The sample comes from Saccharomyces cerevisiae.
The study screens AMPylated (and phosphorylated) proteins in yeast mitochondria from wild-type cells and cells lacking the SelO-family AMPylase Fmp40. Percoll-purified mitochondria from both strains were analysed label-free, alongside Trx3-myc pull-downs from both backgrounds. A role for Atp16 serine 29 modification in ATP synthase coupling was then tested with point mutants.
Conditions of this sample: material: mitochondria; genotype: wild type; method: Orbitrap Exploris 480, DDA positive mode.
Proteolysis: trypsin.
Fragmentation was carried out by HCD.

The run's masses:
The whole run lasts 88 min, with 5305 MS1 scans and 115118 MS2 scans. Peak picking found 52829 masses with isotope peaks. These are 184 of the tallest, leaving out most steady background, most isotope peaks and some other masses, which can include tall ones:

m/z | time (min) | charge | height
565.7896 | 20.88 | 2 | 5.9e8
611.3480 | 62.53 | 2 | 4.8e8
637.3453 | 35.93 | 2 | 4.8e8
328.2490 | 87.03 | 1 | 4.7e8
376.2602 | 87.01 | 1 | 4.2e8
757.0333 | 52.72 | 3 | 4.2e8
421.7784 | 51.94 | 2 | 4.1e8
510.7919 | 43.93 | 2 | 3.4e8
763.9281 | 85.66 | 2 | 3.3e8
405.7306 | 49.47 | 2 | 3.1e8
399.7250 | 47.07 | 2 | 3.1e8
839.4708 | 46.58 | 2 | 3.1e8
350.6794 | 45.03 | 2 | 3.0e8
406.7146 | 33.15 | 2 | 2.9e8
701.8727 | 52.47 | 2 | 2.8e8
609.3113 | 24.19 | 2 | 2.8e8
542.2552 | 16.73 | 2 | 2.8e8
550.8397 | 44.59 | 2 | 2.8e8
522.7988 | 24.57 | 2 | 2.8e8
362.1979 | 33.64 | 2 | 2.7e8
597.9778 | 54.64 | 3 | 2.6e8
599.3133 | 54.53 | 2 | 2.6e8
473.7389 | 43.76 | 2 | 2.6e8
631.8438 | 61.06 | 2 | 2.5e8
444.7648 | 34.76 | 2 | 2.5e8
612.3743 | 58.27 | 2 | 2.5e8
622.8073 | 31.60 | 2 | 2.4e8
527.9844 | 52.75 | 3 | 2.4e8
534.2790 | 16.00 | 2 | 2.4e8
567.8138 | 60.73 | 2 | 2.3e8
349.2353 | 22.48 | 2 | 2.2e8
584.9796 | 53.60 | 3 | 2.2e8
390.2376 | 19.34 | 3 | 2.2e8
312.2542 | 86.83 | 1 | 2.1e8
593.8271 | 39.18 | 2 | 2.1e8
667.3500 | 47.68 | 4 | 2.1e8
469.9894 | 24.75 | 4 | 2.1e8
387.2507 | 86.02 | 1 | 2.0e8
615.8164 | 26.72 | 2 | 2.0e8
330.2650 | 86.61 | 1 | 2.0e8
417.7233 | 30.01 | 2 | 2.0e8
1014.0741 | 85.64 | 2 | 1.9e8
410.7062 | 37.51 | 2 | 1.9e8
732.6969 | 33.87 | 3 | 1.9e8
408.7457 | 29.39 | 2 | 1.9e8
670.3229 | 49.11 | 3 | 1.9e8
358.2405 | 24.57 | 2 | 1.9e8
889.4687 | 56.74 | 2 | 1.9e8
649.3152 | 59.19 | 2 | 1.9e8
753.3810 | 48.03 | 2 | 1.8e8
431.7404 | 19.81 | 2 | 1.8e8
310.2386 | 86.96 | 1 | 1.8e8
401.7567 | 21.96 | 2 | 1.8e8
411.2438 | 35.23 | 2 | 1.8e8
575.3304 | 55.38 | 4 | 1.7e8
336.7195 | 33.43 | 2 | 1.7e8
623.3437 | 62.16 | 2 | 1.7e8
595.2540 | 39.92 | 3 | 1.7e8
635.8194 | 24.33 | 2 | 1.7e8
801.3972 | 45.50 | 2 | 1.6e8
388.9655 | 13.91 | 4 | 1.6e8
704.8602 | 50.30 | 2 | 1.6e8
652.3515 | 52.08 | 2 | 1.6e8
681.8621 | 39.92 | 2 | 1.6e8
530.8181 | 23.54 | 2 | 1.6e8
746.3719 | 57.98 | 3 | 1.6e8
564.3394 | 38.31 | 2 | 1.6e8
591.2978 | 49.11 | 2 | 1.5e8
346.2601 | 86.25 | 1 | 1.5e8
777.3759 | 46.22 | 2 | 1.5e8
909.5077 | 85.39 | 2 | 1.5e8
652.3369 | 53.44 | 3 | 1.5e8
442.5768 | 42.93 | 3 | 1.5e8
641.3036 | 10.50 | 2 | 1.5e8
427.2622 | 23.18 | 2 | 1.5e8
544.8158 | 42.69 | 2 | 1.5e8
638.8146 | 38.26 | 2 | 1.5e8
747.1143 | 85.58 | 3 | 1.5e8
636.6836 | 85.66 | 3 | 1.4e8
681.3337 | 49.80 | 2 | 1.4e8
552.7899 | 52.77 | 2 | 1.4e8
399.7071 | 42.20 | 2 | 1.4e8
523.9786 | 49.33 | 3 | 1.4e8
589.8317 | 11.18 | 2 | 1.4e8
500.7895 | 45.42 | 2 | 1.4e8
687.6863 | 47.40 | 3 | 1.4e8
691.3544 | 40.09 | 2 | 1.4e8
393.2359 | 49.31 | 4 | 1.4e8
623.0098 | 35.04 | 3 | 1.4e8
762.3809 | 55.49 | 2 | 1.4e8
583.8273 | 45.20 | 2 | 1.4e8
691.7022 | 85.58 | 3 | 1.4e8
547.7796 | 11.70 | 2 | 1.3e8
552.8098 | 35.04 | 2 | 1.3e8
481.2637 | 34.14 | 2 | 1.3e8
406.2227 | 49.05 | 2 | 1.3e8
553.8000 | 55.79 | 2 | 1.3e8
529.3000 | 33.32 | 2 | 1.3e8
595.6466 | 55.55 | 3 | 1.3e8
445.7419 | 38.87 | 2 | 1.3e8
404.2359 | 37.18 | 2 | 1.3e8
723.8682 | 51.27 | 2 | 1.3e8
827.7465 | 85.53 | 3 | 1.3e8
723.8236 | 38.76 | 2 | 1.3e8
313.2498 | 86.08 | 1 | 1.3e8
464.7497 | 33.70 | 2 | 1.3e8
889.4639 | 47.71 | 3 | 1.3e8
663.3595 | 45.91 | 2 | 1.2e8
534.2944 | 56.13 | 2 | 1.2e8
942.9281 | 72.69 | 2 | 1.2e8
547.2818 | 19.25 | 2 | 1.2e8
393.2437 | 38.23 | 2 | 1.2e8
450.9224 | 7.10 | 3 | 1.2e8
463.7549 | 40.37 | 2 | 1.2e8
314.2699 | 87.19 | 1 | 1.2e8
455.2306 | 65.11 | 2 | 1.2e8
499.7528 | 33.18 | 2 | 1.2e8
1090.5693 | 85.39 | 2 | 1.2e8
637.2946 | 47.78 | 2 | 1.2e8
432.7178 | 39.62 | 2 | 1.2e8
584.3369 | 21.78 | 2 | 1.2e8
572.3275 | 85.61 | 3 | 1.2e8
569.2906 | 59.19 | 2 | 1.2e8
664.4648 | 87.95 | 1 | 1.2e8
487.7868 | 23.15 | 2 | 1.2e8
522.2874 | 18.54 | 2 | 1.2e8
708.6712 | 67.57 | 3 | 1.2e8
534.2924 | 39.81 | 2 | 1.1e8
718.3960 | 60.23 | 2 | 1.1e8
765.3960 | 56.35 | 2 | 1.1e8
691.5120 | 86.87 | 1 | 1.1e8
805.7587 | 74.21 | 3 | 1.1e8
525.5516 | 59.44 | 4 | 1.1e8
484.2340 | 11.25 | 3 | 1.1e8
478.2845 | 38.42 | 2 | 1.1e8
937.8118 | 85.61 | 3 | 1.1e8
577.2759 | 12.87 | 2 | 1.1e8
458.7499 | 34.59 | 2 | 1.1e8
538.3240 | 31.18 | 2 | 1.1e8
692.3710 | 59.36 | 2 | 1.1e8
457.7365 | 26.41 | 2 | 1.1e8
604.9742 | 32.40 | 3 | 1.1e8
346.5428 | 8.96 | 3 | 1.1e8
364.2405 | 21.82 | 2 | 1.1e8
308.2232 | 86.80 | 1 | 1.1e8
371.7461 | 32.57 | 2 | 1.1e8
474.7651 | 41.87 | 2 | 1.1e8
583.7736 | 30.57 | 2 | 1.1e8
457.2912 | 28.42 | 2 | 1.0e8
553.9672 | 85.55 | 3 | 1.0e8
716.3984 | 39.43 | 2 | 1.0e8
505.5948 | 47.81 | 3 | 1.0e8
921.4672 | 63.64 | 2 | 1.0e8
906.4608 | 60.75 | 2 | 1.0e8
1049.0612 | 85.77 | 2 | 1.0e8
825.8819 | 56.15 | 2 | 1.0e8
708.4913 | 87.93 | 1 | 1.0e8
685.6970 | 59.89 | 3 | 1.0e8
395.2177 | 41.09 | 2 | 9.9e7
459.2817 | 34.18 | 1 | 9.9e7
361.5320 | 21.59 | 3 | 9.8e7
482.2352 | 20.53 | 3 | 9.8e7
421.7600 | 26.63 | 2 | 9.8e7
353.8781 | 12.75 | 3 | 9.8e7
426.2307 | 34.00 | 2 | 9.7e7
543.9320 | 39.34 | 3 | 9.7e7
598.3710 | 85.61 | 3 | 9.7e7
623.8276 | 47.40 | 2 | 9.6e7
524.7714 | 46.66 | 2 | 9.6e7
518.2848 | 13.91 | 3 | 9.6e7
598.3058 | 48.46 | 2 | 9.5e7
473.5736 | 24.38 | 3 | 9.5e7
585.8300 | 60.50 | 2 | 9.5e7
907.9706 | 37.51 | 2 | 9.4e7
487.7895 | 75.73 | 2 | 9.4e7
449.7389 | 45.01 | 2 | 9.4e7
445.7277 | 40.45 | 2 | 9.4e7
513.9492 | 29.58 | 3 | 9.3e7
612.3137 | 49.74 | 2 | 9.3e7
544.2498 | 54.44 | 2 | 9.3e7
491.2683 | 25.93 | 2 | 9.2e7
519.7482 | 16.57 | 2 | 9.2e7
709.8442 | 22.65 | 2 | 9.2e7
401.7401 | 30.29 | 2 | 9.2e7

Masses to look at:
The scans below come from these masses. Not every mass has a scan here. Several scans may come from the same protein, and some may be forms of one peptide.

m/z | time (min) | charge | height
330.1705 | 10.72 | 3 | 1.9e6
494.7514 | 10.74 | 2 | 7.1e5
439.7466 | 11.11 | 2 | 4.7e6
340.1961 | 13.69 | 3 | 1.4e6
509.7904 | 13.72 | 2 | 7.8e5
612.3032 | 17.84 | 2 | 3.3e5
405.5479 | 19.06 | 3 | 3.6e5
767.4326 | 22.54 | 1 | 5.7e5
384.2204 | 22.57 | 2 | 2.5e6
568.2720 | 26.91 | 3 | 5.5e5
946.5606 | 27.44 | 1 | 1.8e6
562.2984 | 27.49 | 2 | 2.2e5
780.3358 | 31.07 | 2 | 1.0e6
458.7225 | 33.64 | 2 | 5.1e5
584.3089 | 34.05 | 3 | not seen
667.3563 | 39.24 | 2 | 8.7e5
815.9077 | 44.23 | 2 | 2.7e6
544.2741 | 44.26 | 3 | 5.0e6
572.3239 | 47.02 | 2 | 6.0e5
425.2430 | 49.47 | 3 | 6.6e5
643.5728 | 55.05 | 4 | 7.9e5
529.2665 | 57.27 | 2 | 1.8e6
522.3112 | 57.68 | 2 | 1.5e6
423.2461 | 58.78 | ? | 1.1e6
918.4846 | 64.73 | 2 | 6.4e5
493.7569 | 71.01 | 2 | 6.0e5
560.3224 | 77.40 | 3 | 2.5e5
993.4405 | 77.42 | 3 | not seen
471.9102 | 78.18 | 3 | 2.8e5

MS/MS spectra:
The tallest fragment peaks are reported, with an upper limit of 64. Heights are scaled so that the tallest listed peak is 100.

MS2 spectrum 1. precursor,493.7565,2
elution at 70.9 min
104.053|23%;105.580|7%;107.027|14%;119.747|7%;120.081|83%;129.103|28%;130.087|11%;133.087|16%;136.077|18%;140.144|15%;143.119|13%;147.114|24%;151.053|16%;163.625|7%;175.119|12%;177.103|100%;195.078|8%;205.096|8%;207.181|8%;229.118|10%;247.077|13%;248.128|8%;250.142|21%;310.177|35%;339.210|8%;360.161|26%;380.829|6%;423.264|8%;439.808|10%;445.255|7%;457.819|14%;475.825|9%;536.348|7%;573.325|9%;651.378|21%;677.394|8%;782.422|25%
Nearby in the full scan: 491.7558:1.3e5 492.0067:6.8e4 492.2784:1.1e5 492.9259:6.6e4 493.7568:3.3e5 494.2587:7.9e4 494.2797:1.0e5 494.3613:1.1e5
Interpretation: GFMDLLYK [confident]
Protein: Putative COX1/OXI3 intron 2 protein (AI2, P03876)
Explained peaks: [(177.103, "a2"), (120.081, "immonium F"), (310.177, "y2"), (129.103, "y1-H2O"), (360.161, "int MDL"), (782.422, "y6"), (147.114, "y1"), (104.053, "immonium M"), (651.378, "y5"), (136.077, "immonium Y"), (247.077, "int MD"), (130.087, "y1-NH3"), (229.118, "int DL"), (205.096, "b2"), (423.264, "y3"), (536.348, "y4")]

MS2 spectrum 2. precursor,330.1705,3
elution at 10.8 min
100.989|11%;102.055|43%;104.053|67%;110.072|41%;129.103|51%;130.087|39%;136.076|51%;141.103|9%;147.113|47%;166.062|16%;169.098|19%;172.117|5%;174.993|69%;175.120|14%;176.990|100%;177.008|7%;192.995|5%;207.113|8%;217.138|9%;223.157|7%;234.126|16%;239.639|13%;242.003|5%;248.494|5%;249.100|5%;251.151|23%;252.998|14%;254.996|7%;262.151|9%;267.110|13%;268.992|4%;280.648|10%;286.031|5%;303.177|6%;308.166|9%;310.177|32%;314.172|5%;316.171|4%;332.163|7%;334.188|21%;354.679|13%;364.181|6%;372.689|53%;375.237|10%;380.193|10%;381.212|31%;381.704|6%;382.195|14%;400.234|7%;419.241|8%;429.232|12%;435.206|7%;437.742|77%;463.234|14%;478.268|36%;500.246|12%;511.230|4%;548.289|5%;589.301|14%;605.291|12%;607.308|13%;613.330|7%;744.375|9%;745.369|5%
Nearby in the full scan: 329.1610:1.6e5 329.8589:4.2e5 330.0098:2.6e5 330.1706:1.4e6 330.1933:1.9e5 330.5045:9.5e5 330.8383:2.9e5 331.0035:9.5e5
Interpretation: MIHEPAYK [confident]
Protein: Fatty aldehyde dehydrogenase HFD1 (HFD1, Q04458)
Explained peaks: [(104.053, "immonium M"), (372.689, "y6^2"), (136.076, "immonium Y"), (129.103, "y1-H2O"), (147.113, "y1"), (102.055, "immonium E"), (110.072, "immonium H"), (130.087, "y1-NH3"), (478.268, "y4"), (310.177, "y2"), (381.212, "y3"), (251.151, "int IH"), (169.098, "int PA"), (382.195, "b3"), (589.301, "y5-H2O"), (267.110, "int HE"), (239.639, "y4^2"), (607.308, "y5"), (429.232, "y7^2"), (380.193, "int IHE"), (744.375, "y6"), (217.138, "a2"), (141.103, "int PA-CO"), (223.157, "int IH-CO"), (332.163, "int PAY"), (364.181, "b3-H2O"), (249.100, "int HE-H2O"), (511.230, "b4")]

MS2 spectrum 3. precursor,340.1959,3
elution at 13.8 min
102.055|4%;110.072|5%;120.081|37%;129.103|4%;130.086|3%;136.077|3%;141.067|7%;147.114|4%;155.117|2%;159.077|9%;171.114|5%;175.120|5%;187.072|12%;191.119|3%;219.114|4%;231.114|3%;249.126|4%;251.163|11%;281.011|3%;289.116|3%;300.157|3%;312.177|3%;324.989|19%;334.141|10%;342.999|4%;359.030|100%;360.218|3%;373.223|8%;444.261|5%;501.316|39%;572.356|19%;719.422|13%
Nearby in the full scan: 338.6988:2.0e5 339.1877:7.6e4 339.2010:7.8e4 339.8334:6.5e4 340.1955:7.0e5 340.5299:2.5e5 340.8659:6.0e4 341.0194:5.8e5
Interpretation: LGEFAPTRK [confident]
Protein: Small ribosomal subunit protein uS19m (RSM19, P53733)
Explained peaks: [(501.316, "y4"), (120.081, "immonium F"), (572.356, "y5"), (719.422, "y6"), (251.163, "y4^2"), (334.141, "int GEF"), (171.114, "b2"), (129.103, "y1-H2O"), (147.114, "y1"), (102.055, "immonium E"), (300.157, "b3"), (360.218, "y6^2"), (130.086, "y1-NH3")]

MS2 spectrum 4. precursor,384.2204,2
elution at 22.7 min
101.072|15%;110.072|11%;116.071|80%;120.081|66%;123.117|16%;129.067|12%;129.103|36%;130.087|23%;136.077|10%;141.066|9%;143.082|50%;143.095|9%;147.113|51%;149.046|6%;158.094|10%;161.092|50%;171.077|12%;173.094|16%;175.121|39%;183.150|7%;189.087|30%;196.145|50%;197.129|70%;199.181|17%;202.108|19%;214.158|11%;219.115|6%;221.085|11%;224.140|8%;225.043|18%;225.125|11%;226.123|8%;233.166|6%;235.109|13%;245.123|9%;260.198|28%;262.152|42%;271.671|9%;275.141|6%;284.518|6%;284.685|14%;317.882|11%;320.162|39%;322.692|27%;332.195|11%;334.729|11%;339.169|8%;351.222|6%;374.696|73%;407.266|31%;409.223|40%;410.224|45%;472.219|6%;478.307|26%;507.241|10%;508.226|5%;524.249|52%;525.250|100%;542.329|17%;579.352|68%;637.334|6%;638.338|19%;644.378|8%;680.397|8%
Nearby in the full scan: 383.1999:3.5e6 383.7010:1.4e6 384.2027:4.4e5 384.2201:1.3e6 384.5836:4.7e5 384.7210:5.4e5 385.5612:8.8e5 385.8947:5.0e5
Interpretation: STTAFLK [confident]
Protein: Mitochondrial import inner membrane translocase subunit TIM14 (PAM18, Q07914)
Explained peaks: [(579.352, "y5"), (120.081, "immonium F"), (147.113, "y1"), (161.092, "a2"), (320.162, "int TAF"), (129.103, "y1-H2O"), (407.266, "y3"), (189.087, "b2"), (260.198, "y2"), (478.307, "y4"), (130.087, "y1-NH3"), (171.077, "b2-H2O"), (332.195, "int AFL"), (680.397, "y6")]

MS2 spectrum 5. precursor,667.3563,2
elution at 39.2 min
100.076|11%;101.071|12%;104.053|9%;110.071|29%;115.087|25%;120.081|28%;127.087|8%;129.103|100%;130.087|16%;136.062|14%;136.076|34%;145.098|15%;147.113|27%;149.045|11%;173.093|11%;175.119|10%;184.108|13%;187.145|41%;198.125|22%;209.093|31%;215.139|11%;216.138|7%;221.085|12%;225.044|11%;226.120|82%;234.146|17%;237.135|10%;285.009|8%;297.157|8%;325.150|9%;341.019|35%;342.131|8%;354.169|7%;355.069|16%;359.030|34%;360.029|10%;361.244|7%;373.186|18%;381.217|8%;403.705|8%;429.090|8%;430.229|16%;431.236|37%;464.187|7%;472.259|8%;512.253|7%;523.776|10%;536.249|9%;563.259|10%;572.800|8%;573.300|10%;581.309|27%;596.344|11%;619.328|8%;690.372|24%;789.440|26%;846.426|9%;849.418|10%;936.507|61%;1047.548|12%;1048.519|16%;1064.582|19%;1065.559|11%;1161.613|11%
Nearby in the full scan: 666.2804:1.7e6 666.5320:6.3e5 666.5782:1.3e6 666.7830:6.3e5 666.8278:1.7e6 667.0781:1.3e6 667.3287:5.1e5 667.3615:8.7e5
Interpretation: ATPQFVAEETIK [confident]
Protein: [Pyruvate dehydrogenase [acetyl-transferring]]-phosphatase 2, mitochondrial (PTC6, P25646)
Explained peaks: [(129.103, "y1-H2O"), (936.507, "y8"), (120.081, "immonium F"), (581.309, "y10^2"), (147.113, "y1"), (789.440, "y7"), (690.372, "y6"), (1064.582, "y9"), (373.186, "int PQF"), (130.087, "y1-NH3"), (145.098, "a2"), (101.071, "immonium Q"), (1047.548, "y9-NH3"), (1161.613, "y10"), (173.093, "b2"), (573.300, "y10-NH3^2+i"), (523.776, "y9-H2O^2"), (572.800, "y10-NH3^2"), (472.259, "int PQFV"), (619.328, "y5"), (361.244, "y3")]

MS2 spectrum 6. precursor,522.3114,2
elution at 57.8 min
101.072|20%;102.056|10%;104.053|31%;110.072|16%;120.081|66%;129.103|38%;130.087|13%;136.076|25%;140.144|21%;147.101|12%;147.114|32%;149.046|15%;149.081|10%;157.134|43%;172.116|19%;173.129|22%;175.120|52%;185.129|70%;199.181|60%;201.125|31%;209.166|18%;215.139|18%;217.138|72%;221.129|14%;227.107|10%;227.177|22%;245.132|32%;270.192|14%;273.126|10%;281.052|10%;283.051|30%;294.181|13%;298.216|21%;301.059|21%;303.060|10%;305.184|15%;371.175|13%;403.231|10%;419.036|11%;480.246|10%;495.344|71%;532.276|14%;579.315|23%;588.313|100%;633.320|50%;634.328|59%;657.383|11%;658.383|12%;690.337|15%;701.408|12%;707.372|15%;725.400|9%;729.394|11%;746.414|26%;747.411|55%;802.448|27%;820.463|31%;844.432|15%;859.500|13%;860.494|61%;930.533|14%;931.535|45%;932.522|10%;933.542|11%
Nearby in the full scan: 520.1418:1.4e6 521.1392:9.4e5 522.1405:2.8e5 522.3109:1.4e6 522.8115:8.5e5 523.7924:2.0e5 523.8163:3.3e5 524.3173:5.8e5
Interpretation: IALLTELDR [confident]
Protein: [Pyruvate dehydrogenase [acetyl-transferring]]-phosphatase 2, mitochondrial (PTC6, P25646)
Explained peaks: [(185.129, "b2"), (175.120, "y1"), (633.320, "y5"), (157.134, "a2"), (746.414, "y6"), (298.216, "b3"), (532.276, "y4"), (930.533, "y8"), (859.500, "y7"), (729.394, "y6-NH3"), (273.126, "y2-NH3"), (403.231, "y3"), (102.056, "immonium E")]

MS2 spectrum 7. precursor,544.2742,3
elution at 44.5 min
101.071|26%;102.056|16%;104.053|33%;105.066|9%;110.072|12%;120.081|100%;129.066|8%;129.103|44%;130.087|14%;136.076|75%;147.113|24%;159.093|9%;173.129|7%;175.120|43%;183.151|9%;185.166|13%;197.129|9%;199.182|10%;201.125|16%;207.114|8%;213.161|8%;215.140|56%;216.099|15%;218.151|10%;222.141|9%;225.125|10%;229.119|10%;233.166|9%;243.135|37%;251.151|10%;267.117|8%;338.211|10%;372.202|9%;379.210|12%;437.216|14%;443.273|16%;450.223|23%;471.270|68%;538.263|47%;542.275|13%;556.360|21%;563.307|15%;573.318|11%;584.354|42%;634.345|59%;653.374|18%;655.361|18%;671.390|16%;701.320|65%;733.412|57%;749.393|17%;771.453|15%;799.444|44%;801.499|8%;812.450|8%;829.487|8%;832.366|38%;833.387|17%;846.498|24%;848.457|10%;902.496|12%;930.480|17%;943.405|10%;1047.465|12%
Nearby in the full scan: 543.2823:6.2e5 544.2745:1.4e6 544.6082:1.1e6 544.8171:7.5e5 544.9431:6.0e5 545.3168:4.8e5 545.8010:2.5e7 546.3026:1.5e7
Interpretation: RQSVISQMYTFDR [confident]
Protein: Protein ISD11 (ISD11, Q6Q560)
Explained peaks: [(120.081, "immonium F"), (136.076, "immonium Y"), (471.270, "b4"), (701.320, "y5"), (538.263, "y4"), (799.444, "b7"), (175.120, "y1"), (584.354, "b5"), (832.366, "y6"), (104.053, "immonium M"), (101.071, "immonium Q"), (556.360, "a5"), (653.374, "b6-H2O"), (930.480, "b8"), (201.125, "int IS"), (443.273, "a4"), (671.390, "b6"), (216.099, "int QS"), (771.453, "a7"), (437.216, "y3"), (185.166, "int VI-CO"), (1047.465, "y8"), (902.496, "a8"), (943.405, "y7-NH3"), (372.202, "b3"), (213.161, "int VI"), (173.129, "int IS-CO")]
Probably co-isolated: ELIVAITSDK, charge 2, m/z 544.82; its peaks: y1 147.113, b2 243.135, y4 450.223, y5 563.307, y6 634.345, y7 733.412, y8 846.498

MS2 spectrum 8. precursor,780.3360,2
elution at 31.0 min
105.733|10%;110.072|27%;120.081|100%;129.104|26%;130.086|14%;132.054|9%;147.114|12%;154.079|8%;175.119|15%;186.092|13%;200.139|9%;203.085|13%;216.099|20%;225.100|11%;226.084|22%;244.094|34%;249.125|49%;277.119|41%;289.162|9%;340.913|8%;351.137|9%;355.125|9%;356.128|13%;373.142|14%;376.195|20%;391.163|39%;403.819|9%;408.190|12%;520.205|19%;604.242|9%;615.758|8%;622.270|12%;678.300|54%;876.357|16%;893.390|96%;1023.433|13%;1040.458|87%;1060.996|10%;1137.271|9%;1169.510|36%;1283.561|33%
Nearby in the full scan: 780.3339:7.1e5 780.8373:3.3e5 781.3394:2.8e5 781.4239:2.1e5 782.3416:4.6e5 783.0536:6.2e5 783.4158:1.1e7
Interpretation: FENEFNTGNMSNR [confident]
Protein: Putative COX1/OXI3 intron 2 protein (AI2, P03876)
Explained peaks: [(120.081, "immonium F"), (893.390, "y8"), (1040.458, "y9"), (678.300, "y6"), (249.125, "a2"), (277.119, "b2"), (391.163, "b3"), (1169.510, "y10"), (244.094, "int EN"), (226.084, "int EN-H2O"), (216.099, "int NT"), (376.195, "y3"), (520.205, "b4"), (876.357, "y8-NH3"), (175.119, "y1"), (1023.433, "y9-NH3"), (289.162, "y2")]

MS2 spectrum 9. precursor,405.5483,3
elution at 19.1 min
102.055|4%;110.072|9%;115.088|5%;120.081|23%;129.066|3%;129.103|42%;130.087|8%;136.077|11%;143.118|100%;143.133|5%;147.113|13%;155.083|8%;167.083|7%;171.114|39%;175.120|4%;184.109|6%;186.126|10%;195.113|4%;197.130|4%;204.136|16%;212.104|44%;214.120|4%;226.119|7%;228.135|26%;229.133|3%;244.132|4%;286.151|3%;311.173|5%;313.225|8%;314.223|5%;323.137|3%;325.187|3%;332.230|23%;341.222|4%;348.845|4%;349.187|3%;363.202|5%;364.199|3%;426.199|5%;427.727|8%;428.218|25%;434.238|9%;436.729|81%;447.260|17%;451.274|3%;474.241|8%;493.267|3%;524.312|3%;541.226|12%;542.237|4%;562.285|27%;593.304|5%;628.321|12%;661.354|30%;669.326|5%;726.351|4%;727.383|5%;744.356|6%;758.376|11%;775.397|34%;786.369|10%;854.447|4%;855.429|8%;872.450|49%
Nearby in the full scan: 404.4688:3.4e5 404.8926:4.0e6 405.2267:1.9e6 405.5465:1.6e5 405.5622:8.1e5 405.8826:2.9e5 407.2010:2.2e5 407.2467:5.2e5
Interpretation: GLPGYVGHATSR [confident]
Protein: [Pyruvate dehydrogenase [acetyl-transferring]]-phosphatase 2, mitochondrial (PTC6, P25646)
Explained peaks: [(143.118, "a2"), (436.729, "y8-H2O^2"), (872.450, "y8-H2O"), (171.114, "b2"), (628.321, "y6"), (136.077, "immonium Y"), (110.072, "immonium H"), (434.238, "y4"), (474.241, "y9^2"), (363.202, "y3"), (727.383, "y7"), (175.120, "y1"), (348.845, "y10^3"), (364.199, "y7^2"), (325.187, "b4"), (286.151, "y5^2")]
Probably co-isolated: VAGLPNVDDKGK, charge 3, m/z 404.89; its peaks: y1 147.113, y2 204.136, b3 228.135, y3 332.230, b4 341.222, y4 447.260, y5 562.285, y6 661.354, y7 775.397

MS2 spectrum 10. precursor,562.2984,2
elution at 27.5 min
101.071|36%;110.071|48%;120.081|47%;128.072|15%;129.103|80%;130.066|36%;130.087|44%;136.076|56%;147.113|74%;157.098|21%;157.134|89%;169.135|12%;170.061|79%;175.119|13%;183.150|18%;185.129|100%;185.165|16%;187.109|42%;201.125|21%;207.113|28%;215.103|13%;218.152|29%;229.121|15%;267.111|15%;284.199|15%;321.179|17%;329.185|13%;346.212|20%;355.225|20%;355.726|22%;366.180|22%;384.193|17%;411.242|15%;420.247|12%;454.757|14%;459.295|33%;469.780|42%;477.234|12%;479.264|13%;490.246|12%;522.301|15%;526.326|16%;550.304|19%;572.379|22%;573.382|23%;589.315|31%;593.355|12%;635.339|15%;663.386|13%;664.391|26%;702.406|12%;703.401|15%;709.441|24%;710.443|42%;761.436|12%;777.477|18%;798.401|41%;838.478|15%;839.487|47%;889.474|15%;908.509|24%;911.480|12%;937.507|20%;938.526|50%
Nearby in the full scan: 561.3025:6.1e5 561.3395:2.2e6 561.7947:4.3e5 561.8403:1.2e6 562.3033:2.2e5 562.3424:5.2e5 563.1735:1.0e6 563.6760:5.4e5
Interpretation: NPIYNSLSSK isolated at M+1 [fairly confident]
Protein: Putative COX1/OXI3 intron 2 protein (AI2, P03876)
Explained peaks: [(129.103, "y1-H2O"), (147.113, "y1"), (136.076, "immonium Y"), (130.087, "y1-NH3"), (798.401, "y7"), (321.179, "y3"), (635.339, "y6"), (911.480, "y8")]

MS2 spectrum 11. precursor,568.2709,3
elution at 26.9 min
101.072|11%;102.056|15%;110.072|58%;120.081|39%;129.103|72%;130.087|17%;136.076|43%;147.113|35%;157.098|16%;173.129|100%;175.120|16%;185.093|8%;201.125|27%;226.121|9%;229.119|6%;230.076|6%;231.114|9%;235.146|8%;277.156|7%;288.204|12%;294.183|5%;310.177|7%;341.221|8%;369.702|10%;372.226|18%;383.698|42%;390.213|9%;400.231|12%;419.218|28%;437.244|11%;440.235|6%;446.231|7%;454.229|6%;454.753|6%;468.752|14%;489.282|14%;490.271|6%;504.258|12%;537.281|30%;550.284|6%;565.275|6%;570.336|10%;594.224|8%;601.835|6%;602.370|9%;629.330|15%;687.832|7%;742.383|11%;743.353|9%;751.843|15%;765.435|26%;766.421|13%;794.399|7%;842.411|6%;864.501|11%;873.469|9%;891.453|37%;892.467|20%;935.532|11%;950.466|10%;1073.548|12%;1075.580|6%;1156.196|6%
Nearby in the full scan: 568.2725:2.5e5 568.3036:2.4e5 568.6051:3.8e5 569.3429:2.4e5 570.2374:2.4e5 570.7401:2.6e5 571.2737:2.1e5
Interpretation: SLEDETHPELNQYK [fairly confident]
Protein: Exonuclease V, mitochondrial (EXO5, P38289)
Explained peaks: [(173.129, "a2"), (129.103, "y1-H2O"), (110.072, "immonium H"), (136.076, "immonium Y"), (891.453, "y7"), (147.113, "y1"), (201.125, "b2"), (130.087, "y1-NH3"), (751.843, "y12^2"), (102.056, "immonium E"), (101.072, "immonium Q"), (794.399, "y6"), (310.177, "y2"), (446.231, "y7^2"), (565.275, "y9^2"), (454.229, "int PELN")]

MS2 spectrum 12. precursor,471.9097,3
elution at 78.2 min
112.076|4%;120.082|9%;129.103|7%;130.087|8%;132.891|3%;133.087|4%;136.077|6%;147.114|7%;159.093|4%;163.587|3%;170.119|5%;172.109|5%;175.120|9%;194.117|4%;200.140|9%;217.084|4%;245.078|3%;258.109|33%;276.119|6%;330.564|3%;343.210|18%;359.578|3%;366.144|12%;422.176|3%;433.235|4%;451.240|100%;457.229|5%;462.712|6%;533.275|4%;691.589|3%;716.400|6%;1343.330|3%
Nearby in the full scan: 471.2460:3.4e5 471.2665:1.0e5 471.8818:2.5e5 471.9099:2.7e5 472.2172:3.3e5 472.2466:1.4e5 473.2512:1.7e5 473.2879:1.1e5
Interpretation: no confident match

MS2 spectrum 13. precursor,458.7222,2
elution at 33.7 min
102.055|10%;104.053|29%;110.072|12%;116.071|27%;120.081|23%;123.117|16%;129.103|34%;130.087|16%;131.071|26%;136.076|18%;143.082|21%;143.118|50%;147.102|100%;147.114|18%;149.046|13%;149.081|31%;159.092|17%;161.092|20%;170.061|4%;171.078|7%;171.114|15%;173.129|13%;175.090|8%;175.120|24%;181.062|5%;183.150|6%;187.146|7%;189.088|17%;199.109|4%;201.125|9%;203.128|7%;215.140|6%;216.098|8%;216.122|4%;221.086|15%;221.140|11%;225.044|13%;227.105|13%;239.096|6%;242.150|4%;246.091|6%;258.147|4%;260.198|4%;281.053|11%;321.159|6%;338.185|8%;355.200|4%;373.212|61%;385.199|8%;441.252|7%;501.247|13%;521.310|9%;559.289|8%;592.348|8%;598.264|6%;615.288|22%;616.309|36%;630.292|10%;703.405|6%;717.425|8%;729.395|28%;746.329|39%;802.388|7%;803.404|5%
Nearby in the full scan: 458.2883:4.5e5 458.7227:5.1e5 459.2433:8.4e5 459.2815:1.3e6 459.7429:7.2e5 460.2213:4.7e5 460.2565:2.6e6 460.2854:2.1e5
Interpretation: GIMNYYR [confident]
Protein: Putative COX1/OXI3 intron 2 protein (AI2, P03876)
Explained peaks: [(143.118, "a2"), (746.329, "y5"), (104.053, "immonium M"), (175.120, "y1"), (615.288, "y4"), (136.076, "immonium Y"), (171.114, "b2"), (501.247, "y3"), (338.185, "y2"), (598.264, "y4-NH3"), (321.159, "y2-NH3")]

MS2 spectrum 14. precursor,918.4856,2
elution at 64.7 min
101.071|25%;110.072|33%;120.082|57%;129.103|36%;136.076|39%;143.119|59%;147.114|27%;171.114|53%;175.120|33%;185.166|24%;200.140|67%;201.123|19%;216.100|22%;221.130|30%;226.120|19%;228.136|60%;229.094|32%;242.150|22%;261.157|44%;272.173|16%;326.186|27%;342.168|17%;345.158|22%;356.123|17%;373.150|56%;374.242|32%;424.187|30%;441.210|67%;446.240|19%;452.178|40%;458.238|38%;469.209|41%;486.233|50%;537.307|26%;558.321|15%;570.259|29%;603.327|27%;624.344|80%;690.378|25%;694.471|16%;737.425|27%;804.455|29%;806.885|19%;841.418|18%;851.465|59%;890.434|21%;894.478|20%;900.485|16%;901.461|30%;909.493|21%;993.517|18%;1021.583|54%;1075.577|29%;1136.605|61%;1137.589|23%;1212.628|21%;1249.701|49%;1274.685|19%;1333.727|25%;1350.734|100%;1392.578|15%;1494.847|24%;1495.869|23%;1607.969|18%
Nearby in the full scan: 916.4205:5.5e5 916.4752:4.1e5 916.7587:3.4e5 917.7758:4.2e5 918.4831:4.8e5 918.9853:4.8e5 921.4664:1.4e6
Interpretation: GSNNITLDGINISYLNK [confident]
Protein: Putative COX1/OXI3 intron 2 protein (AI2, P03876)
Explained peaks: [(1350.734, "y12"), (624.344, "y5"), (1136.605, "y10"), (851.465, "y7"), (373.150, "b4"), (1021.583, "y9"), (486.233, "b5"), (1249.701, "y11"), (261.157, "y2"), (469.209, "b5-NH3"), (136.076, "immonium Y"), (458.238, "a5"), (129.103, "y1-H2O"), (374.242, "y3"), (570.259, "b6-NH3"), (147.114, "y1"), (737.425, "y6"), (537.307, "y4"), (1333.727, "y12-NH3"), (909.493, "p-H2O^2"), (1212.628, "b12"), (356.123, "b4-NH3")]

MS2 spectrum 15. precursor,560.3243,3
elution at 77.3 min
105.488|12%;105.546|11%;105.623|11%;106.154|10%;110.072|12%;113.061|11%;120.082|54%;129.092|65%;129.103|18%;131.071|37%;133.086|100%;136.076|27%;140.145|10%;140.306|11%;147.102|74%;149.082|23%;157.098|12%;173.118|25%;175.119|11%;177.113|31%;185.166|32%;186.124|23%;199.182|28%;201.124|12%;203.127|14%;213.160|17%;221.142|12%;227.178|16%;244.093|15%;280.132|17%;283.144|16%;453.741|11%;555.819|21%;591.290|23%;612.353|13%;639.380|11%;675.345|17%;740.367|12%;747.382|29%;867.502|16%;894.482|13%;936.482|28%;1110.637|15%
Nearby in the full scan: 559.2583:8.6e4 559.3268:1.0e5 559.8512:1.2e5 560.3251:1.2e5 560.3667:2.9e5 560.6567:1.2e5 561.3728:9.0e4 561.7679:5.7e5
Interpretation: ENVIISGVIDHLTLR [leaning]
Protein: Exonuclease V, mitochondrial (EXO5, P38289), if the peptide is right
Explained peaks: [(186.124, "y3-H2O^2"), (555.819, "y10^2"), (867.502, "y7"), (1110.637, "y10"), (244.093, "b2"), (612.353, "y11^2"), (110.072, "immonium H"), (175.119, "y1")]

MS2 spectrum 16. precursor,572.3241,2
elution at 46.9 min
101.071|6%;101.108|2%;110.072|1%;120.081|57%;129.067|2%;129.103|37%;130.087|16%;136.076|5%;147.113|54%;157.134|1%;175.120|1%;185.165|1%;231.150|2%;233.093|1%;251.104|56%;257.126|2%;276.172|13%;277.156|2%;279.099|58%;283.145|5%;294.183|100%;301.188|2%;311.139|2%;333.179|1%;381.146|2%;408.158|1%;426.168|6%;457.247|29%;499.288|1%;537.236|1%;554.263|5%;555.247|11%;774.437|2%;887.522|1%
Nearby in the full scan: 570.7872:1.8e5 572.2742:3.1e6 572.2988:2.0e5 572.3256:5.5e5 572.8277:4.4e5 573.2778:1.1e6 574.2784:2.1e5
Interpretation: GAQLSQLLADK [confident]
Protein: [Pyruvate dehydrogenase [acetyl-transferring]]-phosphatase 2, mitochondrial (PTC6, P25646)
Explained peaks: [(147.113, "y1"), (129.103, "y1-H2O"), (457.247, "b5"), (130.087, "y1-NH3"), (101.071, "a2"), (774.437, "y7"), (101.108, "immonium K"), (257.126, "b3"), (129.067, "b2"), (887.522, "y8"), (333.179, "y3"), (499.288, "y9-H2O^2")]

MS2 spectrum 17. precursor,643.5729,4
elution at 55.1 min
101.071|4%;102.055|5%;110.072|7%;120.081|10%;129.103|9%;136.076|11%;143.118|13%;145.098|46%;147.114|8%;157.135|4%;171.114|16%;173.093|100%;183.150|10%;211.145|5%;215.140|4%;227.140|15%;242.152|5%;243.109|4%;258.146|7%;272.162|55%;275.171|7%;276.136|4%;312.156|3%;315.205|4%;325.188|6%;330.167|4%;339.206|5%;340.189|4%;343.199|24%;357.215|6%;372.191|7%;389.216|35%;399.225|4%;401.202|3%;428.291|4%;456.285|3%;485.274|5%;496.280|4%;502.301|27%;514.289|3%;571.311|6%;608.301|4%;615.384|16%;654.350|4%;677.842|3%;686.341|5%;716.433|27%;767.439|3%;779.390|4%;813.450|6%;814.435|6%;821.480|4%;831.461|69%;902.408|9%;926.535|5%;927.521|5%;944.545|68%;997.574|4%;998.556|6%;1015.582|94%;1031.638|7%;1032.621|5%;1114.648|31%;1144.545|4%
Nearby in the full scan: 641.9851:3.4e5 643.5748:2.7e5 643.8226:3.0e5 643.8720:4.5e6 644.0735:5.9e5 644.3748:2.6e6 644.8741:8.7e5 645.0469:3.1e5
Interpretation: FQIHN(+0.98)GKEYVPIEISEDMVGHK [tentative]
Protein: Small ribosomal subunit protein uS19m (RSM19, P53733), if the peptide is right
Explained peaks: [(389.216, "b3"), (136.076, "immonium Y"), (120.081, "immonium F"), (902.408, "y8"), (129.103, "y1-H2O"), (147.114, "y1"), (110.072, "immonium H"), (372.191, "b3-NH3"), (571.311, "y5"), (102.055, "immonium E"), (686.341, "y6"), (101.071, "immonium Q"), (276.136, "b2"), (1144.545, "y10"), (677.842, "y12^2"), (312.156, "b5-H2O^2")]

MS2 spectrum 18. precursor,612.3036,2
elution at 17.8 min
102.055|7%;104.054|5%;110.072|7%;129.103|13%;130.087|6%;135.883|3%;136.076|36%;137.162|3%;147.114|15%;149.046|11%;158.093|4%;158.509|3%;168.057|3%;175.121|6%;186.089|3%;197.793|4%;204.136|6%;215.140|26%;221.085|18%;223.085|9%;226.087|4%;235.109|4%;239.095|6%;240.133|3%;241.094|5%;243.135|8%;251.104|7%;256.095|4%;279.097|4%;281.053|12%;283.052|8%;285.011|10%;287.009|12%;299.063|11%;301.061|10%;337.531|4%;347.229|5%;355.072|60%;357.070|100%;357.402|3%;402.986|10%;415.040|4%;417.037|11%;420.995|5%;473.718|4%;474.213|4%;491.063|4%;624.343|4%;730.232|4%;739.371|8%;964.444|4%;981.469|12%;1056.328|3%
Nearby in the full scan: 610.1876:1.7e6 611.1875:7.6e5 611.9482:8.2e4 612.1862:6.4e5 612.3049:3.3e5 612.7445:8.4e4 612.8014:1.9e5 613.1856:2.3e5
Interpretation: LENQDNYSIK [confident]
Protein: [Pyruvate dehydrogenase [acetyl-transferring]]-phosphatase 2, mitochondrial (PTC6, P25646)
Explained peaks: [(136.076, "immonium Y"), (215.140, "a2"), (147.114, "y1"), (129.103, "y1-H2O"), (981.469, "y8"), (739.371, "y6"), (243.135, "b2"), (102.055, "immonium E"), (130.087, "y1-NH3"), (347.229, "y3"), (964.444, "y8-NH3"), (624.343, "y5")]

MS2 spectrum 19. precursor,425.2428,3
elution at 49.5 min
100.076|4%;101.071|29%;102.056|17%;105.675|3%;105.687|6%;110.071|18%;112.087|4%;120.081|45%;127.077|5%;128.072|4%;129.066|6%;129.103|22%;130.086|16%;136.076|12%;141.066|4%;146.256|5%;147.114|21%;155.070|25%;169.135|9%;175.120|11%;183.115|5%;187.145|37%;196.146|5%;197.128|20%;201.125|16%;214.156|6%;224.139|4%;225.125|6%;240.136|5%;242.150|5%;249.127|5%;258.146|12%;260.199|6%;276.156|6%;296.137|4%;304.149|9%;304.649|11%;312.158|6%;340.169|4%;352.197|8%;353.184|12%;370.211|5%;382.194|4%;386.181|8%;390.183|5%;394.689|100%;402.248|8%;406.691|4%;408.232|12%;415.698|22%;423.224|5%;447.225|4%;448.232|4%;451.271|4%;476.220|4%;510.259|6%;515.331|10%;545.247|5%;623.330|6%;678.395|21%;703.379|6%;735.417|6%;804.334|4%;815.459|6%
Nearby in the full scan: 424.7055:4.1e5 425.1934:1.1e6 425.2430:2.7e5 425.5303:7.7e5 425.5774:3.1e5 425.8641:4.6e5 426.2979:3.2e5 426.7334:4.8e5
Interpretation: TILMHYLAVGR [leaning]
Protein: Putative COX1/OXI3 intron 2 protein (AI2, P03876), if the peptide is right
Explained peaks: [(187.145, "a2"), (678.395, "y6"), (197.128, "b2-H2O"), (110.071, "immonium H"), (408.232, "y7^2"), (136.076, "immonium Y"), (175.120, "y1"), (515.331, "y5"), (402.248, "y4"), (815.459, "y7"), (382.194, "int LMH"), (112.087, "immonium R-NH3")]

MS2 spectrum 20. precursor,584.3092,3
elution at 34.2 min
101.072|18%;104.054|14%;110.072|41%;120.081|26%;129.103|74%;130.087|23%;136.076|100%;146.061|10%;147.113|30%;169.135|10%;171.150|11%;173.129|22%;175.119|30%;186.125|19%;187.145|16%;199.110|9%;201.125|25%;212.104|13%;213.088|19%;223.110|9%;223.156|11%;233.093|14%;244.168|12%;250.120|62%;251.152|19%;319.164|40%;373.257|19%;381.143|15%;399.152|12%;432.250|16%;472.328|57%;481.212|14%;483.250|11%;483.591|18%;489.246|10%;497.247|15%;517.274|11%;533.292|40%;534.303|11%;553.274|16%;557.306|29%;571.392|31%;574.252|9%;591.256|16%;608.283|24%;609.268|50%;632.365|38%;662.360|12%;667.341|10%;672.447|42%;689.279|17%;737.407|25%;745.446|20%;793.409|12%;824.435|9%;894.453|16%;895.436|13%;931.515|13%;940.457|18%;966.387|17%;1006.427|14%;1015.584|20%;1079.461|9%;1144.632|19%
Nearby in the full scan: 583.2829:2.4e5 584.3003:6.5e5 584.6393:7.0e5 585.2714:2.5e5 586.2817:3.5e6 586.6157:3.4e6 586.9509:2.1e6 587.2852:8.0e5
Interpretation: NYSGGKEDDITVVVVR [confident]
Protein: Protein phosphatase 2C homolog 7, mitochondrial (PTC7, P38797)
Explained peaks: [(136.076, "immonium Y"), (250.120, "a2"), (472.328, "y4"), (672.447, "y6"), (571.392, "y5"), (175.119, "y1"), (737.407, "y14^2"), (1015.584, "y9"), (373.257, "y3"), (1144.632, "y10"), (966.387, "b9"), (1079.461, "b10")]

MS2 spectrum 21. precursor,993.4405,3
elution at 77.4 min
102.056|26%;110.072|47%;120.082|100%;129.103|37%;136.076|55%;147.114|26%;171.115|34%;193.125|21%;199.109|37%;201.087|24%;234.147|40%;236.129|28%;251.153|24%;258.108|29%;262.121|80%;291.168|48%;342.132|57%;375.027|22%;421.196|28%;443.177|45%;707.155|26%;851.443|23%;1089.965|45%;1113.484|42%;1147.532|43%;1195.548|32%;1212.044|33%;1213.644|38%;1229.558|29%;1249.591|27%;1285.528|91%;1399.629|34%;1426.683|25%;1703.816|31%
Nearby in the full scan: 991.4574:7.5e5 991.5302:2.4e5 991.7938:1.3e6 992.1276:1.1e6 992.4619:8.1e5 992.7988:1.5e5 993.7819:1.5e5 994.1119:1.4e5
Interpretation: TPEDLMLNWDDLHLGN(+0.98)DAEYASADGSK [fairly confident]
Protein: Mitochondrial peculiar membrane protein 1 (MPM1, P40364)
Explained peaks: [(1285.528, "y13"), (342.132, "int PED"), (136.076, "immonium Y"), (291.168, "y3"), (110.072, "immonium H"), (1089.965, "y20^2"), (443.177, "b4"), (1113.484, "y11"), (234.147, "y2"), (129.103, "y1-H2O"), (199.109, "b2"), (171.115, "a2"), (1212.044, "y22^2"), (102.056, "immonium E"), (147.114, "y1"), (201.087, "int AE"), (251.153, "int LH")]

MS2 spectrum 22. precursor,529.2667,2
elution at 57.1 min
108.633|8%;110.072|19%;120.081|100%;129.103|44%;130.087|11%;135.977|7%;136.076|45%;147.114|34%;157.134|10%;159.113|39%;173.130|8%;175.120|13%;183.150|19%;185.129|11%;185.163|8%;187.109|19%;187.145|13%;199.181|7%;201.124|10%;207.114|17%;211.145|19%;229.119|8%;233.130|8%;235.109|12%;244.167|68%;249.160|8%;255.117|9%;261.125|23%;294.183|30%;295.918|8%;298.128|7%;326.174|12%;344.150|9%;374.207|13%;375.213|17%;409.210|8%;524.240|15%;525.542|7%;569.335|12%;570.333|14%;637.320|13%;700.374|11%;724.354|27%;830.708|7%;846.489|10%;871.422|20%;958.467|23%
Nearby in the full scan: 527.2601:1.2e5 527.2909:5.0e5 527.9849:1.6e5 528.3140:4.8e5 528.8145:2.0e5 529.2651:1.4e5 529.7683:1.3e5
Interpretation: VSFSIDDFK [confident]
Protein: Putative COX1/OXI3 intron 2 protein (AI2, P03876)
Explained peaks: [(120.081, "immonium F"), (129.103, "y1-H2O"), (159.113, "a2"), (147.114, "y1"), (294.183, "y2"), (724.354, "y6"), (958.467, "y8"), (871.422, "y7"), (187.109, "b2"), (524.240, "y4"), (637.320, "y5"), (130.087, "y1-NH3"), (409.210, "y3")]

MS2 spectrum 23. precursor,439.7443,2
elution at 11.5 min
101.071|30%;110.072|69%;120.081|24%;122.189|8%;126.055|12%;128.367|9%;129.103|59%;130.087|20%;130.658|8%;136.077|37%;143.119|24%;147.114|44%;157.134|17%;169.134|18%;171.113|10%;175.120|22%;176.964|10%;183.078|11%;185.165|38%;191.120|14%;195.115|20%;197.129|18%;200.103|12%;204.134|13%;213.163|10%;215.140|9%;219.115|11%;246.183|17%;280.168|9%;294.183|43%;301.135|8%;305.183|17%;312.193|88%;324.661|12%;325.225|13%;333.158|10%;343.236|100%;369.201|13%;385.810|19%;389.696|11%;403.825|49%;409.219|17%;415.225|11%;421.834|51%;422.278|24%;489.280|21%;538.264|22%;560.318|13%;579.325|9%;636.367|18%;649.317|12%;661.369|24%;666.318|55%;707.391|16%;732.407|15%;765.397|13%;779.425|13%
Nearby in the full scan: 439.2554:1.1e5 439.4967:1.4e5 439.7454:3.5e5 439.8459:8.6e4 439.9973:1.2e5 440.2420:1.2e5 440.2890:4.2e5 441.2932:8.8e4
Interpretation: LVQEYAR [leaning]
Protein: [Pyruvate dehydrogenase [acetyl-transferring]]-phosphatase 2, mitochondrial (PTC6, P25646), if the peptide is right
Explained peaks: [(666.318, "y5"), (185.165, "a2"), (136.077, "immonium Y"), (101.071, "immonium Q"), (175.120, "y1"), (538.264, "y4"), (409.219, "y3"), (765.397, "y6"), (324.661, "y5-H2O^2"), (213.163, "b2")]

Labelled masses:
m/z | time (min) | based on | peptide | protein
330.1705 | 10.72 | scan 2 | MIHEPAYK | HFD1
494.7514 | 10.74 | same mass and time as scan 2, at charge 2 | MIHEPAYK | HFD1
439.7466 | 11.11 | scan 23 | LVQEYAR (uncertain) | PTC6, if the peptide is right
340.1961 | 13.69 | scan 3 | LGEFAPTRK | RSM19
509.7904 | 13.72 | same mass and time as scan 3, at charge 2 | LGEFAPTRK | RSM19
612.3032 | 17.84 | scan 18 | LENQDNYSIK | PTC6
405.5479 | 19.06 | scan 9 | GLPGYVGHATSR | PTC6
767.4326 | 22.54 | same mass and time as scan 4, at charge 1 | STTAFLK | PAM18
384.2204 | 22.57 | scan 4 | STTAFLK | PAM18
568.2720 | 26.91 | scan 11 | SLEDETHPELNQYK | EXO5
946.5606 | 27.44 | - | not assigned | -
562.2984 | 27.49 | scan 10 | NPIYNSLSSK isolated at M+1 | AI2
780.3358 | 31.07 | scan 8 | FENEFNTGNMSNR | AI2
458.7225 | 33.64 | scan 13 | GIMNYYR | AI2
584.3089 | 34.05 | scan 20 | NYSGGKEDDITVVVVR | PTC7
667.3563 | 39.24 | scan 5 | ATPQFVAEETIK | PTC6
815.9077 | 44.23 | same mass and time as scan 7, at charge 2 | RQSVISQMYTFDR | ISD11
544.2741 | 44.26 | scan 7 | RQSVISQMYTFDR | ISD11
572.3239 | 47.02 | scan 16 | GAQLSQLLADK | PTC6
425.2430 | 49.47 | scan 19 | TILMHYLAVGR (uncertain) | AI2, if the peptide is right
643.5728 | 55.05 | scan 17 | FQIHN(+0.98)GKEYVPIEISEDMVGHK (only a guess) | RSM19, if the peptide is right
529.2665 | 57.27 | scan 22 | VSFSIDDFK | AI2
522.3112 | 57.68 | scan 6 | IALLTELDR | PTC6
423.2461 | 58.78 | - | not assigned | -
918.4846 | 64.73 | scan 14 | GSNNITLDGINISYLNK | AI2
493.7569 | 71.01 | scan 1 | GFMDLLYK | AI2
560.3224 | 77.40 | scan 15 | ENVIISGVIDHLTLR (uncertain) | EXO5, if the peptide is right
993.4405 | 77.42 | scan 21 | TPEDLMLNWDDLHLGN(+0.98)DAEYASADGSK | MPM1
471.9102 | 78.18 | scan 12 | not assigned | -

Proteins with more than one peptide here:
- Scans 1, 8, 10, 13, 14 and 22: 6 peptides of Putative COX1/OXI3 intron 2 protein (AI2, P03876). These scans cover residues 312-328, 443-450, 496-508, 511-520, 692-698 and 749-757 of its 854 residues. Scan 19 may belong here too.
- Scans 5, 6, 9, 16 and 18: 5 peptides of [Pyruvate dehydrogenase [acetyl-transferring]]-phosphatase 2, mitochondrial (PTC6, P25646). These scans cover residues 25-36, 40-49, 74-84, 172-180 and 380-391 of its 442 residues. Scan 23 may belong here too.